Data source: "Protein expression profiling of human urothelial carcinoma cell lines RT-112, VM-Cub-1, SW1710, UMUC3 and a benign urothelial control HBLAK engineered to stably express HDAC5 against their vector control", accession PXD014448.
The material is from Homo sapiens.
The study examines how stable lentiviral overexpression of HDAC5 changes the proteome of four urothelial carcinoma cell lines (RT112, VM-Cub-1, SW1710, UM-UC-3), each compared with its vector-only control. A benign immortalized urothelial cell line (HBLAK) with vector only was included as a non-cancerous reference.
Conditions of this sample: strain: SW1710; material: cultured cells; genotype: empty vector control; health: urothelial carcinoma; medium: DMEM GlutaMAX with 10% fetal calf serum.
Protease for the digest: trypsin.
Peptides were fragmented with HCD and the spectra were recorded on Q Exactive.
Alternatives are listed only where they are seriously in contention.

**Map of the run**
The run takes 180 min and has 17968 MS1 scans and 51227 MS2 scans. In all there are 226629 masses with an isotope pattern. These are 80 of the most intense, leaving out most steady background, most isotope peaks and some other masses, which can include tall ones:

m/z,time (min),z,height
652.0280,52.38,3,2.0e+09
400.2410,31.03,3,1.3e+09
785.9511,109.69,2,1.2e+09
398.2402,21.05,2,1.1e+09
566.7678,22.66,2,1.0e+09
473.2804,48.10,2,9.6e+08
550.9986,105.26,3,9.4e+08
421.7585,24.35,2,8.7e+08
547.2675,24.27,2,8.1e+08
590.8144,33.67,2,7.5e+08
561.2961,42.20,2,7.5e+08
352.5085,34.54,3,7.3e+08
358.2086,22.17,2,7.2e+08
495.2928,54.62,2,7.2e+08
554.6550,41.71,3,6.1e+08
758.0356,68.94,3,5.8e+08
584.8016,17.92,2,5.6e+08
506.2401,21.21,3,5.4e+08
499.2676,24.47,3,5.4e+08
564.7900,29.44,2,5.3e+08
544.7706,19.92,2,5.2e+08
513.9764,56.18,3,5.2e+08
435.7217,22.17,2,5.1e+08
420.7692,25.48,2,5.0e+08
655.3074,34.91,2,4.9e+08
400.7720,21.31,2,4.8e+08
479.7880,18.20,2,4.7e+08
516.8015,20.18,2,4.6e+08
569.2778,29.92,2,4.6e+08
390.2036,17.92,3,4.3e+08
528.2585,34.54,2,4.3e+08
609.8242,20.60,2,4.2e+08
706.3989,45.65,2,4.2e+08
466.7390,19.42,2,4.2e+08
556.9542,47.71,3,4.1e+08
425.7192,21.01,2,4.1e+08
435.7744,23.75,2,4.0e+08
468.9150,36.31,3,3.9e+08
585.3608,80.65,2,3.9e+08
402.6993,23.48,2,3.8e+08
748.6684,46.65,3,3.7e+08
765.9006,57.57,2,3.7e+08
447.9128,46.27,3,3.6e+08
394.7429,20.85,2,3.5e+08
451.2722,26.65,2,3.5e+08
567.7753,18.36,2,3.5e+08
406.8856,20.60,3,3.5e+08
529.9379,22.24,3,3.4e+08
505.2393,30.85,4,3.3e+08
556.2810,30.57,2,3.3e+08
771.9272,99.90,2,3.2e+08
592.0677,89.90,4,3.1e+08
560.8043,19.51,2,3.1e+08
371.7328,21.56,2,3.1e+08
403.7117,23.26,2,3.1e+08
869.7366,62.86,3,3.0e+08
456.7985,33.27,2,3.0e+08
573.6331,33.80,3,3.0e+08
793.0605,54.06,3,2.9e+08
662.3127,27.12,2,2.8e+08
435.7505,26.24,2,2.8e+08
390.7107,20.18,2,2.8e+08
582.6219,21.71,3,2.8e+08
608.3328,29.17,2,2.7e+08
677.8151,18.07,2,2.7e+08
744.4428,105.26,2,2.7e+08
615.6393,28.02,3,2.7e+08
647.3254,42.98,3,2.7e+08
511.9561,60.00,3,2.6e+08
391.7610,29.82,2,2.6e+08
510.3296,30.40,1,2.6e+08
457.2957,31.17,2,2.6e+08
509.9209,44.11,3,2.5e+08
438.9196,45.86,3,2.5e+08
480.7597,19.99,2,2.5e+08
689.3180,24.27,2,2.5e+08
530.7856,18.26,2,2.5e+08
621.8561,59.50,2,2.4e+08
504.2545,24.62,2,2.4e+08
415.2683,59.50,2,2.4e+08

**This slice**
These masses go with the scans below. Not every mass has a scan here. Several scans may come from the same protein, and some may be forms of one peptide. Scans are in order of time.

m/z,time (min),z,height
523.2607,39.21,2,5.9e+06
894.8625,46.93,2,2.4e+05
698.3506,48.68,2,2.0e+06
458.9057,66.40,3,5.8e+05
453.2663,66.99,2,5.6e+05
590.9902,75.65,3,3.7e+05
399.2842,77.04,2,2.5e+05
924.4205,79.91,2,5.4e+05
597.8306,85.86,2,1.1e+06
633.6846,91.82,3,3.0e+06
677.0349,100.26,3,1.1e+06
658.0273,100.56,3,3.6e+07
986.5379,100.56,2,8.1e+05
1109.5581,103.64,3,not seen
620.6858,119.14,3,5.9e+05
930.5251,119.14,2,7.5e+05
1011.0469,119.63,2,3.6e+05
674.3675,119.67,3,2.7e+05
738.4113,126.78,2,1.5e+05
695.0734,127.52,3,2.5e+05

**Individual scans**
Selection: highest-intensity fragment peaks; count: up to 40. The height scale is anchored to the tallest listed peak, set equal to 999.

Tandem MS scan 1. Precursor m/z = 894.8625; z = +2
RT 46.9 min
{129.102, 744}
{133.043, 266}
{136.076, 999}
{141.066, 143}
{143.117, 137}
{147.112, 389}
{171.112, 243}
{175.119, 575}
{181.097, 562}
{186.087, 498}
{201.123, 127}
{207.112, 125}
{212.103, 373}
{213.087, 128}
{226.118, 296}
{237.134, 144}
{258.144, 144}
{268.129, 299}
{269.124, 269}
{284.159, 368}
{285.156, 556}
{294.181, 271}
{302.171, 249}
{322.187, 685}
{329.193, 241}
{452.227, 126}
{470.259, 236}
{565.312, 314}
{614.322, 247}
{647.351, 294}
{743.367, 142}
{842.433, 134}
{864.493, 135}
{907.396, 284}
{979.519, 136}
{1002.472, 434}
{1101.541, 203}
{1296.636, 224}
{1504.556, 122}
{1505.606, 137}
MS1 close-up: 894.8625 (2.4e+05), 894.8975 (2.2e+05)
Call: QGVPNWDC[Carbamidomethyl]DYYDEK - uncertain, 60%
From: Methionine--tRNA ligase, mitochondrial (MARS2, Q96GW9), if the peptide is right
Fragment matches: 147.112 y1, 1504.556 y11, 186.087 b2, 285.156 b3, 129.102 y1-H2O, 258.144 y2-H2O, 268.129 b3-NH3, 133.043 Imm-C(cam), 136.076 Imm-Y

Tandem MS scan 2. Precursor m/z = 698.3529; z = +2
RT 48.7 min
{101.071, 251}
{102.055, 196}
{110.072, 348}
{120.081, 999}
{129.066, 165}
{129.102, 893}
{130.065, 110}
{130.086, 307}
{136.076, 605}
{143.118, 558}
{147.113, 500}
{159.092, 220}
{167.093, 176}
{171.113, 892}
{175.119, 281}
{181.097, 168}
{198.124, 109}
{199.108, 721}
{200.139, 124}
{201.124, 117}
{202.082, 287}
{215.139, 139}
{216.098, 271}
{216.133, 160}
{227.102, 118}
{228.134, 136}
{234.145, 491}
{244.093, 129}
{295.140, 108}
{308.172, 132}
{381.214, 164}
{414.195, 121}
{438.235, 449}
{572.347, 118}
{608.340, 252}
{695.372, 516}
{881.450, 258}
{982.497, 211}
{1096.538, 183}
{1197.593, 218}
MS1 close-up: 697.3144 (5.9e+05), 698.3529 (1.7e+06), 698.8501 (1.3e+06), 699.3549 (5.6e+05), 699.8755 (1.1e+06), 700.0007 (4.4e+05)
Call: TPTNTWSGLGFSK - secure, 99%
From: Protein bicaudal C homolog 1 (BICC1, Q9H694)
Fragment matches: 147.113 y1, 234.145 y2, 381.214 y3, 438.235 y4, 608.340 y6, 695.372 y7, 881.450 y8, 982.497 y9, 1096.538 y10, 1197.593 y11, 199.108 b2, 414.195 b4, 129.102 y1-H2O, 130.086 y1-NH3, 216.133 y2-H2O, 181.097 b2-H2O, 171.113 a2, 216.098 int(TN), 228.134 int(GLG), 120.081 Imm-F, 159.092 Imm-W

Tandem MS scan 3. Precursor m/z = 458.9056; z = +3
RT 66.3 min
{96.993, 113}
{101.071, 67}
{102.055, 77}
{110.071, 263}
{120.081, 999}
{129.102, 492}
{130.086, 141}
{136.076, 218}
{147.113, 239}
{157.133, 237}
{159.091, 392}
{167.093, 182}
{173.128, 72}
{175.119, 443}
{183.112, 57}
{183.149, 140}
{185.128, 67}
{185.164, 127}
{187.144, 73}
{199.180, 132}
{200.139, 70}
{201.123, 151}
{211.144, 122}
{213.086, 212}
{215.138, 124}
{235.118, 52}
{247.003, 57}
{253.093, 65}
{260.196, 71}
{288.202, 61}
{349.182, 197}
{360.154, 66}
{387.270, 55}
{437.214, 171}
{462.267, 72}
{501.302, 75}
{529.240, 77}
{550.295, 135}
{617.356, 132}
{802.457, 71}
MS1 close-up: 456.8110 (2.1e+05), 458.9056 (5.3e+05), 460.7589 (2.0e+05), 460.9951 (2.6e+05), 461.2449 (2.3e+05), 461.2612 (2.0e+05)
Call: [Carbamidomethyl]-HIEIFTDLSSR - favoured, 65% or H[Carbamidomethyl]IEIFTDLSSR - outside chance, 5%
Positional isomers that this scan does not fully resolve.
From: X-ray repair cross-complementing protein 5 (XRCC5, P13010), if the peptide is right
Fragment matches for the leading candidate: 175.119 y1, 349.182 y3, 462.267 y4, 437.214 b3, 550.295 b4, 167.093 a1, 102.055 Imm-E, 110.071 Imm-H, 120.081 Imm-F

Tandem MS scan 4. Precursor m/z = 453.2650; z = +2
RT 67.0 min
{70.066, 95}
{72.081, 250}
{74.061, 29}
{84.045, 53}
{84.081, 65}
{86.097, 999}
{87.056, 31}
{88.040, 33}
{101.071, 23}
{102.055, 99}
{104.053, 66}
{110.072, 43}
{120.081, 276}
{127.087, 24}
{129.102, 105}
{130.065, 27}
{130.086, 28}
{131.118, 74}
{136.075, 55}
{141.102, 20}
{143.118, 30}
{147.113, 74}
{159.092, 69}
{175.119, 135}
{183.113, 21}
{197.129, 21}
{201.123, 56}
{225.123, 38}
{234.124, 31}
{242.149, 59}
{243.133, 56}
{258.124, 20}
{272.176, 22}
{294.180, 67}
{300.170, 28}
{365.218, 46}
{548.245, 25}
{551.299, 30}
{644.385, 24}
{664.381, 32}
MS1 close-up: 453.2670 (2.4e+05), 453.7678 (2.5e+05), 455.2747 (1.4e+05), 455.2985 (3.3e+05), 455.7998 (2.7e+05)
Call: LQLWAFK - secure, 99%
From: FH1/FH2 domain-containing protein 1 (FHOD1, Q9Y613)
Fragment matches: 147.113 y1, 294.180 y2, 365.218 y3, 551.299 y4, 664.381 y5, 242.149 b2, 129.102 y1-H2O, 130.086 y1-NH3, 225.123 b2-NH3, 258.124 int(WA), 272.176 int(LW-CO), 300.170 int(LW), 84.045 Imm-Q-NH3, 84.081 Imm-K-NH3, 86.097 Imm-L/I, 101.071 Imm-Q, 120.081 Imm-F, 159.092 Imm-W

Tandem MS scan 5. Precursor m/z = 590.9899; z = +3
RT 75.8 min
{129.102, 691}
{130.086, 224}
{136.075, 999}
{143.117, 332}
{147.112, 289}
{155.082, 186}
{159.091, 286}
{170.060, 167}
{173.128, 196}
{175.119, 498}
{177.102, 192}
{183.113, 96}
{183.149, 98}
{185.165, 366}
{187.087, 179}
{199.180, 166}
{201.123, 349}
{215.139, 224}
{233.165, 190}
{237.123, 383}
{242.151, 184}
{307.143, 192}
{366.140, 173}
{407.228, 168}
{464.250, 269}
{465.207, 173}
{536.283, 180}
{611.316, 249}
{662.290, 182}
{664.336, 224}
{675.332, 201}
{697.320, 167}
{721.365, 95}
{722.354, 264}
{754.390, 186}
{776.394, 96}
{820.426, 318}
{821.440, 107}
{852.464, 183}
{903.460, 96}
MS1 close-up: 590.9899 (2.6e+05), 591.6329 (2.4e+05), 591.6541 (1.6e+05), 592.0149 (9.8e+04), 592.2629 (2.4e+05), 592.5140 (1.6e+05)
Call: [Carbamidomethyl]-LLHDQVGVIQFGPYK - uncertain, 60% or LLH[Carbamidomethyl]DQVGVIQFGPYK - outside chance, 10%
Positional isomers that this scan does not fully resolve.
From: Coatomer subunit alpha (COPA, P53621), if the peptide is right
Fragment matches for the leading candidate: 147.112 y1, 407.228 y3, 464.250 y4, 611.316 y5, 852.464 y7, 536.283 b4, 664.336 b5, 820.426 b7, 129.102 y1-H2O, 130.086 y1-NH3, 722.354 y6-NH3, 143.117 a1, 136.075 Imm-Y

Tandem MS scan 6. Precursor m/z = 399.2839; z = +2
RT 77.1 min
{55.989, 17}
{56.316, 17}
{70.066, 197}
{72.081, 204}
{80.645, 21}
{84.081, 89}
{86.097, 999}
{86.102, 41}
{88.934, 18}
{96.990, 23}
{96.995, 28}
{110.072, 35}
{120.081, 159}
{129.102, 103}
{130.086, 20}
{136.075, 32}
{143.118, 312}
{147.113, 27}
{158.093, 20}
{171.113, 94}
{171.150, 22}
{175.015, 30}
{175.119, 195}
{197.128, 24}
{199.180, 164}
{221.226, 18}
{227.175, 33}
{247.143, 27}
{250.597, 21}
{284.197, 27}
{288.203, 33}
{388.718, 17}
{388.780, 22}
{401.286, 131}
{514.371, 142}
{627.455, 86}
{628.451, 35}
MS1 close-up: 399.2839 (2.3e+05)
Call: GLLLLLR - outside chance, 20% or GLLILLR - outside chance, 20% or GLILLIR - outside chance, 20% or GLILLLR - outside chance, 20%
The I/L forms fit the peaks equally well.
From: Voltage-gated hydrogen channel 1 (HVCN1, Q96D96) (or a close relative), if the peptide is right
Fragment matches for the leading candidate: 175.119 y1, 288.203 y2, 401.286 y3, 514.371 y4, 627.455 y5, 171.113 b2, 284.197 b3, 158.093 y1-NH3, 143.118 a2, 199.180 int(LL-CO), 227.175 int(LL), 86.097 Imm-L/I

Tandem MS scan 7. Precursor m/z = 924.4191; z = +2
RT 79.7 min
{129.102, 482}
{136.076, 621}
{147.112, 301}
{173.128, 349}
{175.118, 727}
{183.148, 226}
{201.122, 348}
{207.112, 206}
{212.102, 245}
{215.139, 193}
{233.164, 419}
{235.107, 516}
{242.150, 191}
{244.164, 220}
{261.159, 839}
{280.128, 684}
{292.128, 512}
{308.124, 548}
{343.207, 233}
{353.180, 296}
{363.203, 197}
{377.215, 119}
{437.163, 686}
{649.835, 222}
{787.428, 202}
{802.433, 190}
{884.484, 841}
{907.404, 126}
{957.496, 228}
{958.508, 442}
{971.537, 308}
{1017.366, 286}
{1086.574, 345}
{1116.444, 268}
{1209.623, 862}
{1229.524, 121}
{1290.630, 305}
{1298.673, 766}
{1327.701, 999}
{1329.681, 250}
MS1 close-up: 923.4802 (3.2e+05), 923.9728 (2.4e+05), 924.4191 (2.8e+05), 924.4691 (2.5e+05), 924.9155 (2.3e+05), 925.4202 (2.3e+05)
Call: SLGFDVIVYNDC[Carbamidomethyl]SC[Carbamidomethyl]AK - probable, 90%
From: Caspase-7 (CASP7, P55210)
Fragment matches: 147.112 y1, 1017.366 y8, 1116.444 y9, 1229.524 y10, 201.122 b2, 129.102 y1-H2O, 173.128 a2, 136.076 Imm-Y

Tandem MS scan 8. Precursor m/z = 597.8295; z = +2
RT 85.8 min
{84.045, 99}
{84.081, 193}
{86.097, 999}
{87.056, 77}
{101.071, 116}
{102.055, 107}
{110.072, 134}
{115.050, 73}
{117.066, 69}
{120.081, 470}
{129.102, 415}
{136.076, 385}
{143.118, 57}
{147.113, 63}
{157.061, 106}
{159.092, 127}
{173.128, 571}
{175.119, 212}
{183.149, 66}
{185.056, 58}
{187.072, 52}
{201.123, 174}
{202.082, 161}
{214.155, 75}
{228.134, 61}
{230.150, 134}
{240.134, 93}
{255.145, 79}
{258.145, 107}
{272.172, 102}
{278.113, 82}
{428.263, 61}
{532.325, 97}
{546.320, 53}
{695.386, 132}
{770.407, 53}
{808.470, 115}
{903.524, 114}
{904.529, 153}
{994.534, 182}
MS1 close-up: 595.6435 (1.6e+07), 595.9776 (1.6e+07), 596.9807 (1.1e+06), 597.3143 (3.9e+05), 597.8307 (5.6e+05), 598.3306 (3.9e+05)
Call: SLGELYFLPR - secure, 99%
From: Methionine--tRNA ligase, mitochondrial (MARS2, Q96GW9)
Fragment matches: 175.119 y1, 272.172 y2, 532.325 y4, 695.386 y5, 808.470 y6, 994.534 y8, 201.123 b2, 258.145 b3, 255.145 y2-NH3, 240.134 b3-H2O, 173.128 a2, 230.150 a3, 187.072 int(GE), 84.045 Imm-E-H2O, 86.097 Imm-L/I, 102.055 Imm-E, 120.081 Imm-F, 136.076 Imm-Y

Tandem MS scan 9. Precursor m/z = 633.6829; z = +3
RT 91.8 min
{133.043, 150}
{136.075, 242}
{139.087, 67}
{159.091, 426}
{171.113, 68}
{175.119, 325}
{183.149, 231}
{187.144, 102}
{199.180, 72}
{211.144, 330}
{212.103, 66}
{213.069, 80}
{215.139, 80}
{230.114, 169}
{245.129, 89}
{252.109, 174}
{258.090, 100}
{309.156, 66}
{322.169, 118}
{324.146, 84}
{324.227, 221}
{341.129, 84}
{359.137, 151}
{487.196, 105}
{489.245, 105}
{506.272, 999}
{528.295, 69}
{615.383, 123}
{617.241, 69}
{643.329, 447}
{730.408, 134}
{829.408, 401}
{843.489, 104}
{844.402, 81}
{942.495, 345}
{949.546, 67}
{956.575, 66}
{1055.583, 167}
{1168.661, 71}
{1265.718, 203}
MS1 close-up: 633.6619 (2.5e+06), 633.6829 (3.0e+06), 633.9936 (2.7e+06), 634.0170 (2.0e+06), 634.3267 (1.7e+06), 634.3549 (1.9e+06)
Call: GH[Carbamidomethyl]YTIGKEIIDLVLDR - outside chance, 20% or [Carbamidomethyl]-GHYTIGKEIIDLVLDR - outside chance, 20%
Positional isomers that this scan does not fully resolve.
From: Tubulin alpha-1B chain (TUBA1B, P68363) (or a close relative), if the peptide is right
Fragment matches for the leading candidate: 175.119 y1, 615.383 y5, 730.408 y6, 843.489 y7, 956.575 y8, 252.109 b2, 136.075 Imm-Y

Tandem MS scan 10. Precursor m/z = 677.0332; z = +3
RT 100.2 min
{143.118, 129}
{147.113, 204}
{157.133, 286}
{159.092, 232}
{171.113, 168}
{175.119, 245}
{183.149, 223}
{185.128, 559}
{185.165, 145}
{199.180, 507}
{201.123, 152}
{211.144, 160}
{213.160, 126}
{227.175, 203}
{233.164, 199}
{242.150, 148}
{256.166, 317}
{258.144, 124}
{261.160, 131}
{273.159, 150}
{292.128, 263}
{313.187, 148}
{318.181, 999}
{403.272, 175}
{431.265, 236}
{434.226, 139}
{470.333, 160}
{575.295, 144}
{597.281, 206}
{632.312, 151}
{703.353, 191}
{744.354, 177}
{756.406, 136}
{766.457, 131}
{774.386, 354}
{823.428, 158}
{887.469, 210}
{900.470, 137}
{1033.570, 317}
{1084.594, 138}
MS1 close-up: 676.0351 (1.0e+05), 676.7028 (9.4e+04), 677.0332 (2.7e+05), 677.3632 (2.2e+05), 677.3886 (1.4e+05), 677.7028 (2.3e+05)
Call: IAALQAFADQLIAAGH[Carbamidomethyl]YAK - outside chance, 35%
From: Spectrin alpha chain, non-erythrocytic 1 (SPTAN1, Q13813), if the peptide is right
Fragment matches: 147.113 y1, 575.295 y4, 632.312 y5, 703.353 y6, 774.386 y7, 887.469 y8, 185.128 b2, 256.166 b3, 201.123 y2-NH3, 157.133 a2, 313.187 int(ALQ)

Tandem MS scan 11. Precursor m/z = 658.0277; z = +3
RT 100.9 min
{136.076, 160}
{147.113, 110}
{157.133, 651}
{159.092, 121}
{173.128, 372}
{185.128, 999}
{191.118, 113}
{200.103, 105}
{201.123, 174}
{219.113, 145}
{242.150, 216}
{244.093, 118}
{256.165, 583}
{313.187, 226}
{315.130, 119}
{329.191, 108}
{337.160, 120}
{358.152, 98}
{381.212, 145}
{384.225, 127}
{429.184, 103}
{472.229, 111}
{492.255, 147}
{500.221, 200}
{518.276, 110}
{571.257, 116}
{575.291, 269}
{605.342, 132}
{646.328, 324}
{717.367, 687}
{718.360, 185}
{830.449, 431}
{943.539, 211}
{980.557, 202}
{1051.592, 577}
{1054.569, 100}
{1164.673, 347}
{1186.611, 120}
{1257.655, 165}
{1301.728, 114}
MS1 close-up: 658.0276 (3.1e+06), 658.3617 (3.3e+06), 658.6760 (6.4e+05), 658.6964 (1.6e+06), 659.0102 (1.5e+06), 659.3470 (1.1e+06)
Call: IAALQAFADQLIAAGHYAK - secure, 99%
From: Spectrin alpha chain, non-erythrocytic 1 (SPTAN1, Q13813)
Fragment matches: 147.113 y1, 381.212 y3, 518.276 y4, 575.291 y5, 646.328 y6, 717.367 y7, 830.449 y8, 943.539 y9, 1186.611 y11, 1257.655 y12, 185.128 b2, 256.165 b3, 201.123 y2-NH3, 1054.569 y10-NH3, 157.133 a2, 191.118 int(AF-CO), 200.103 int(QA), 219.113 int(AF), 242.150 int(LQ), 244.093 int(DQ), 313.187 int(ALQ), 315.130 int(ADQ), 337.160 int(AAGH), 358.152 int(GHY), 384.225 int(AALQ), 429.184 int(AGHY), 136.076 Imm-Y

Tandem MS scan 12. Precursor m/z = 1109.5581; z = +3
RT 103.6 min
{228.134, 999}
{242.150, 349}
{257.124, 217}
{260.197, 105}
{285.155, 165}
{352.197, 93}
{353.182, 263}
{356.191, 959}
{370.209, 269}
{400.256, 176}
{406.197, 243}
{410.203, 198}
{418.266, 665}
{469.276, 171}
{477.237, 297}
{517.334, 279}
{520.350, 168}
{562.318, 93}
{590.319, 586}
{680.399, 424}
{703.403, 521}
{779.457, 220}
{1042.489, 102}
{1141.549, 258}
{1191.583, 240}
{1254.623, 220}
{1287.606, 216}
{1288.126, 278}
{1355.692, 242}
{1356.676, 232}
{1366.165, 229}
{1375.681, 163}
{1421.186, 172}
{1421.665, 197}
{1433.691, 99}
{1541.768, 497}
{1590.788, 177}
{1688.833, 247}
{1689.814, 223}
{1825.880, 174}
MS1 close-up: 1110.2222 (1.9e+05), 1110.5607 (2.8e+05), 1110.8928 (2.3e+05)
Call: VQQLQGVYSLQEQHFWTLC[Carbamidomethyl]SDVYVGTLK - secure, 99%
From: Zinc transporter 7 (SLC30A7, Q8NEW0)
Fragment matches: 260.197 y2, 418.266 y4, 517.334 y5, 680.399 y6, 779.457 y7, 1141.549 y10, 1254.623 y11, 1355.692 y12, 1541.768 y13, 1688.833 y14, 1825.880 y15, 1287.606 y21^2, 228.134 b2, 356.191 b3, 469.276 b4, 1590.788 b27^2, 400.256 y4-H2O, 1421.186 y24-NH3^2, 1356.676 b12-NH3, 242.150 int(QL), 257.124 int(QQ), 285.155 int(QGV), 370.209 int(QQL), 477.237 int(DVYV)

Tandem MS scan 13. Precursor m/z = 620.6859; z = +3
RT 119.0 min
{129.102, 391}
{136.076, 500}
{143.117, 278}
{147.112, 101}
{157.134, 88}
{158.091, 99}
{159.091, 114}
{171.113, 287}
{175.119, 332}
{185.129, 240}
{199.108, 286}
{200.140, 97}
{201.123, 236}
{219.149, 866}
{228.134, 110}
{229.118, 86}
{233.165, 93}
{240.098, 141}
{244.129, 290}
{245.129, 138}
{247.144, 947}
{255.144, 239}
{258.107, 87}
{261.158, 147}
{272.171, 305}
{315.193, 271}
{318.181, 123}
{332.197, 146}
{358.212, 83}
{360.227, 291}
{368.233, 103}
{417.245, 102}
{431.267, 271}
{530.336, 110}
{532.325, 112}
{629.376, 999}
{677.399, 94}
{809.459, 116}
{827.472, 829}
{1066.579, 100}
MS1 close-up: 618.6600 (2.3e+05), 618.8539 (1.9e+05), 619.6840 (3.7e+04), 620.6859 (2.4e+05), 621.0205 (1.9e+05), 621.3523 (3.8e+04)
Call: VFLAVFVEQPTPFLPR - secure, 99%
From: Multifunctional procollagen lysine hydroxylase and glycosyltransferase LH3 (PLOD3, O60568)
Fragment matches: 175.119 y1, 272.171 y2, 532.325 y4, 629.376 y5, 315.193 y5^2, 827.472 y7, 247.144 b2, 360.227 b3, 431.267 b4, 530.336 b5, 677.399 b6, 158.091 y1-NH3, 255.144 y2-NH3, 368.233 y3-NH3, 809.459 y7-H2O, 1066.579 y9-H2O, 219.149 a2, 143.117 int(AV-CO), 157.134 int(LA-CO), 171.113 int(AV), 185.129 int(LA), 199.108 int(PT), 201.123 int(VE-CO), 229.118 int(VE), 233.165 int(FL-CO), 240.098 int(EQ-H2O), 245.129 int(PF), 258.107 int(EQ), 261.158 int(FL), 318.181 int(AVF), 332.197 int(FLA), 358.212 int(PFL)

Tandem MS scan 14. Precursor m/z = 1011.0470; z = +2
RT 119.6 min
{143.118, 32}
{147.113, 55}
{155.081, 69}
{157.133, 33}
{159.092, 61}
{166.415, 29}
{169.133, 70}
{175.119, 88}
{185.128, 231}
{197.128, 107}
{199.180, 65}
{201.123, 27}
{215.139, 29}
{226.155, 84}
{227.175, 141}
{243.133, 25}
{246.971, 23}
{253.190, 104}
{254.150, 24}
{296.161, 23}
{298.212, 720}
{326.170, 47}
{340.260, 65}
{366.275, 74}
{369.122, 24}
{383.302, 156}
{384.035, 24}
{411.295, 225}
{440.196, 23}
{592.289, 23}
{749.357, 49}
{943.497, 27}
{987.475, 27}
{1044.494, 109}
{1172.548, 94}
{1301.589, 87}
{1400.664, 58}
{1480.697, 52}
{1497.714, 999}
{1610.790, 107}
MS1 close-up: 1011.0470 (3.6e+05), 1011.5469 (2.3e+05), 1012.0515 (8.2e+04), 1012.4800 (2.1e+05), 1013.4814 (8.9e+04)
Call: ALLLLPVEQGFTFSGIC[Carbamidomethyl]R - secure, 99%
From: Polynucleotide 5'-hydroxyl-kinase NOL9 (NOL9, Q5SY16)
Fragment matches: 175.119 y1, 592.289 y5, 987.475 y8, 1044.494 y9, 1172.548 y10, 1301.589 y11, 1400.664 y12, 1497.714 y13, 749.357 y13^2, 1610.790 y14, 185.128 b2, 298.212 b3, 411.295 b4, 1480.697 y13-NH3, 157.133 a2, 383.302 a4, 169.133 int(PV-CO), 197.128 int(PV), 199.180 int(LL-CO), 227.175 int(LL), 326.170 int(PVE), 340.260 int(LLL)

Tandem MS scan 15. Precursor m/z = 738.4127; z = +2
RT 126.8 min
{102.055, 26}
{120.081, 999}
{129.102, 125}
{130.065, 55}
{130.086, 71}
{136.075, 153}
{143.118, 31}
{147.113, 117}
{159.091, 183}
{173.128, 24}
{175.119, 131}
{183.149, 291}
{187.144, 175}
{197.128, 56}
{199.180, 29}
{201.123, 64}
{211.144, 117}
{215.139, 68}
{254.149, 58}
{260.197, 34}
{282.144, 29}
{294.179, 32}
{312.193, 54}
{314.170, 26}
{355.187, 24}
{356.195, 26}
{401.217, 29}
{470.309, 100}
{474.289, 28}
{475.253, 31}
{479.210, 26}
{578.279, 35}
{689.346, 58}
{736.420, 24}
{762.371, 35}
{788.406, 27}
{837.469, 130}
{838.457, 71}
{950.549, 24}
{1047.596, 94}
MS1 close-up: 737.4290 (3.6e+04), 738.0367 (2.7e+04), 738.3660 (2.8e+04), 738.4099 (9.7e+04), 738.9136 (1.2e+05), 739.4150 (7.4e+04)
Call: [Gln->pyro-Glu]-QGIFPITYVDVIK - secure, 99%
From: Sorbin and SH3 domain-containing protein 1 (SORBS1, Q9BX66)
Fragment matches: 147.113 y1, 260.197 y2, 474.289 y4, 736.420 y6, 837.469 y7, 950.549 y8, 1047.596 y9, 282.144 b3, 129.102 y1-H2O, 130.086 y1-NH3, 254.149 a3, 183.149 int(PI-CO), 187.144 int(IT-CO), 197.128 int(IT-H2O), 211.144 int(PI), 215.139 int(IT), 294.179 int(PIT-H2O), 312.193 int(PIT), 314.170 int(VDV), 475.253 int(PITY), 479.210 int(TYVD), 689.346 int(PITYVD), 120.081 Imm-F, 136.075 Imm-Y

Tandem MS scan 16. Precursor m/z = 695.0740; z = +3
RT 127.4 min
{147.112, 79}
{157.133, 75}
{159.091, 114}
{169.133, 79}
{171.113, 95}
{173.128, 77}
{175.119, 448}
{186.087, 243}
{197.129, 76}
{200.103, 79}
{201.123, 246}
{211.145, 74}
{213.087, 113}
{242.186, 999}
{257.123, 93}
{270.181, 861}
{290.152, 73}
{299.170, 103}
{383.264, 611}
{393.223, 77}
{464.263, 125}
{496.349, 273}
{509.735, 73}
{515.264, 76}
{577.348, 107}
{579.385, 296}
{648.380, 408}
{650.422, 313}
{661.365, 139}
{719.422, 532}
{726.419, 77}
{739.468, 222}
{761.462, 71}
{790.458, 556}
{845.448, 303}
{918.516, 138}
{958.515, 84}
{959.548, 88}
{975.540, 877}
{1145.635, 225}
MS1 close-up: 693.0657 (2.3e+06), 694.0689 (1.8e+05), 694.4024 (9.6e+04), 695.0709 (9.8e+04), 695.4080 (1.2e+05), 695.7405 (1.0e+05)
Call: [Carbamidomethyl]-VIILTAAAQGIGQAAALAFAR - favoured, 70%
From: Dehydrogenase/reductase SDR family member 6 (BDH2, Q9BUT1), if the peptide is right
Fragment matches: 175.119 y1, 393.223 y3, 464.263 y4, 577.348 y5, 648.380 y6, 719.422 y7, 790.458 y8, 918.516 y9, 975.540 y10, 1145.635 y12, 270.181 b2, 383.264 b3, 496.349 b4, 739.468 b7, 958.515 y10-NH3, 579.385 b5-H2O, 650.422 b6-H2O, 242.186 a2, 171.113 int(GI), 186.087 int(QG), 200.103 int(AQ), 257.123 int(AQG), 290.152 int(AFA), 299.170 int(QGI)

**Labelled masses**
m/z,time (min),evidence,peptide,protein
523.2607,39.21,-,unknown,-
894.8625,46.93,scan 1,QGVPNWDC[Carbamidomethyl]DYYDEK (uncertain),"MARS2, if the peptide is right"
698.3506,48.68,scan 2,TPTNTWSGLGFSK,BICC1
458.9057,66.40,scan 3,[Carbamidomethyl]-HIEIFTDLSSR (uncertain),"XRCC5, if the peptide is right"
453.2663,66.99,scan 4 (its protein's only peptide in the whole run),LQLWAFK,FHOD1 (rests on one peptide)
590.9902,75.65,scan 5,[Carbamidomethyl]-LLHDQVGVIQFGPYK (uncertain),"COPA, if the peptide is right"
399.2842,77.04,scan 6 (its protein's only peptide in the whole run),GLLLLLR (only a guess),"HVCN1 (or a close relative), if the peptide is right (rests on one peptide)"
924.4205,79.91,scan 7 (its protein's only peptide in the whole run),SLGFDVIVYNDC[Carbamidomethyl]SC[Carbamidomethyl]AK,CASP7 (rests on one peptide)
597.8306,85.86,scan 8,SLGELYFLPR,MARS2
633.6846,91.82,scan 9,GH[Carbamidomethyl]YTIGKEIIDLVLDR (only a guess),"TUBA1B (or a close relative), if the peptide is right"
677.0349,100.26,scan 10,IAALQAFADQLIAAGH[Carbamidomethyl]YAK (only a guess),"SPTAN1, if the peptide is right"
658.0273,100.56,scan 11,IAALQAFADQLIAAGHYAK,SPTAN1
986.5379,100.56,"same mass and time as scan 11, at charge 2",IAALQAFADQLIAAGHYAK,SPTAN1
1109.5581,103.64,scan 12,VQQLQGVYSLQEQHFWTLC[Carbamidomethyl]SDVYVGTLK,SLC30A7
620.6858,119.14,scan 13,VFLAVFVEQPTPFLPR,PLOD3
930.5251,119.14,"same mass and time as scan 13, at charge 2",VFLAVFVEQPTPFLPR,PLOD3
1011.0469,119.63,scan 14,ALLLLPVEQGFTFSGIC[Carbamidomethyl]R,NOL9
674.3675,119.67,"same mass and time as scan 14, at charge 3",ALLLLPVEQGFTFSGIC[Carbamidomethyl]R,NOL9
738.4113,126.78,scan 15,[Gln->pyro-Glu]-QGIFPITYVDVIK,SORBS1
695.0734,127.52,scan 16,[Carbamidomethyl]-VIILTAAAQGIGQAAALAFAR (uncertain),"BDH2, if the peptide is right"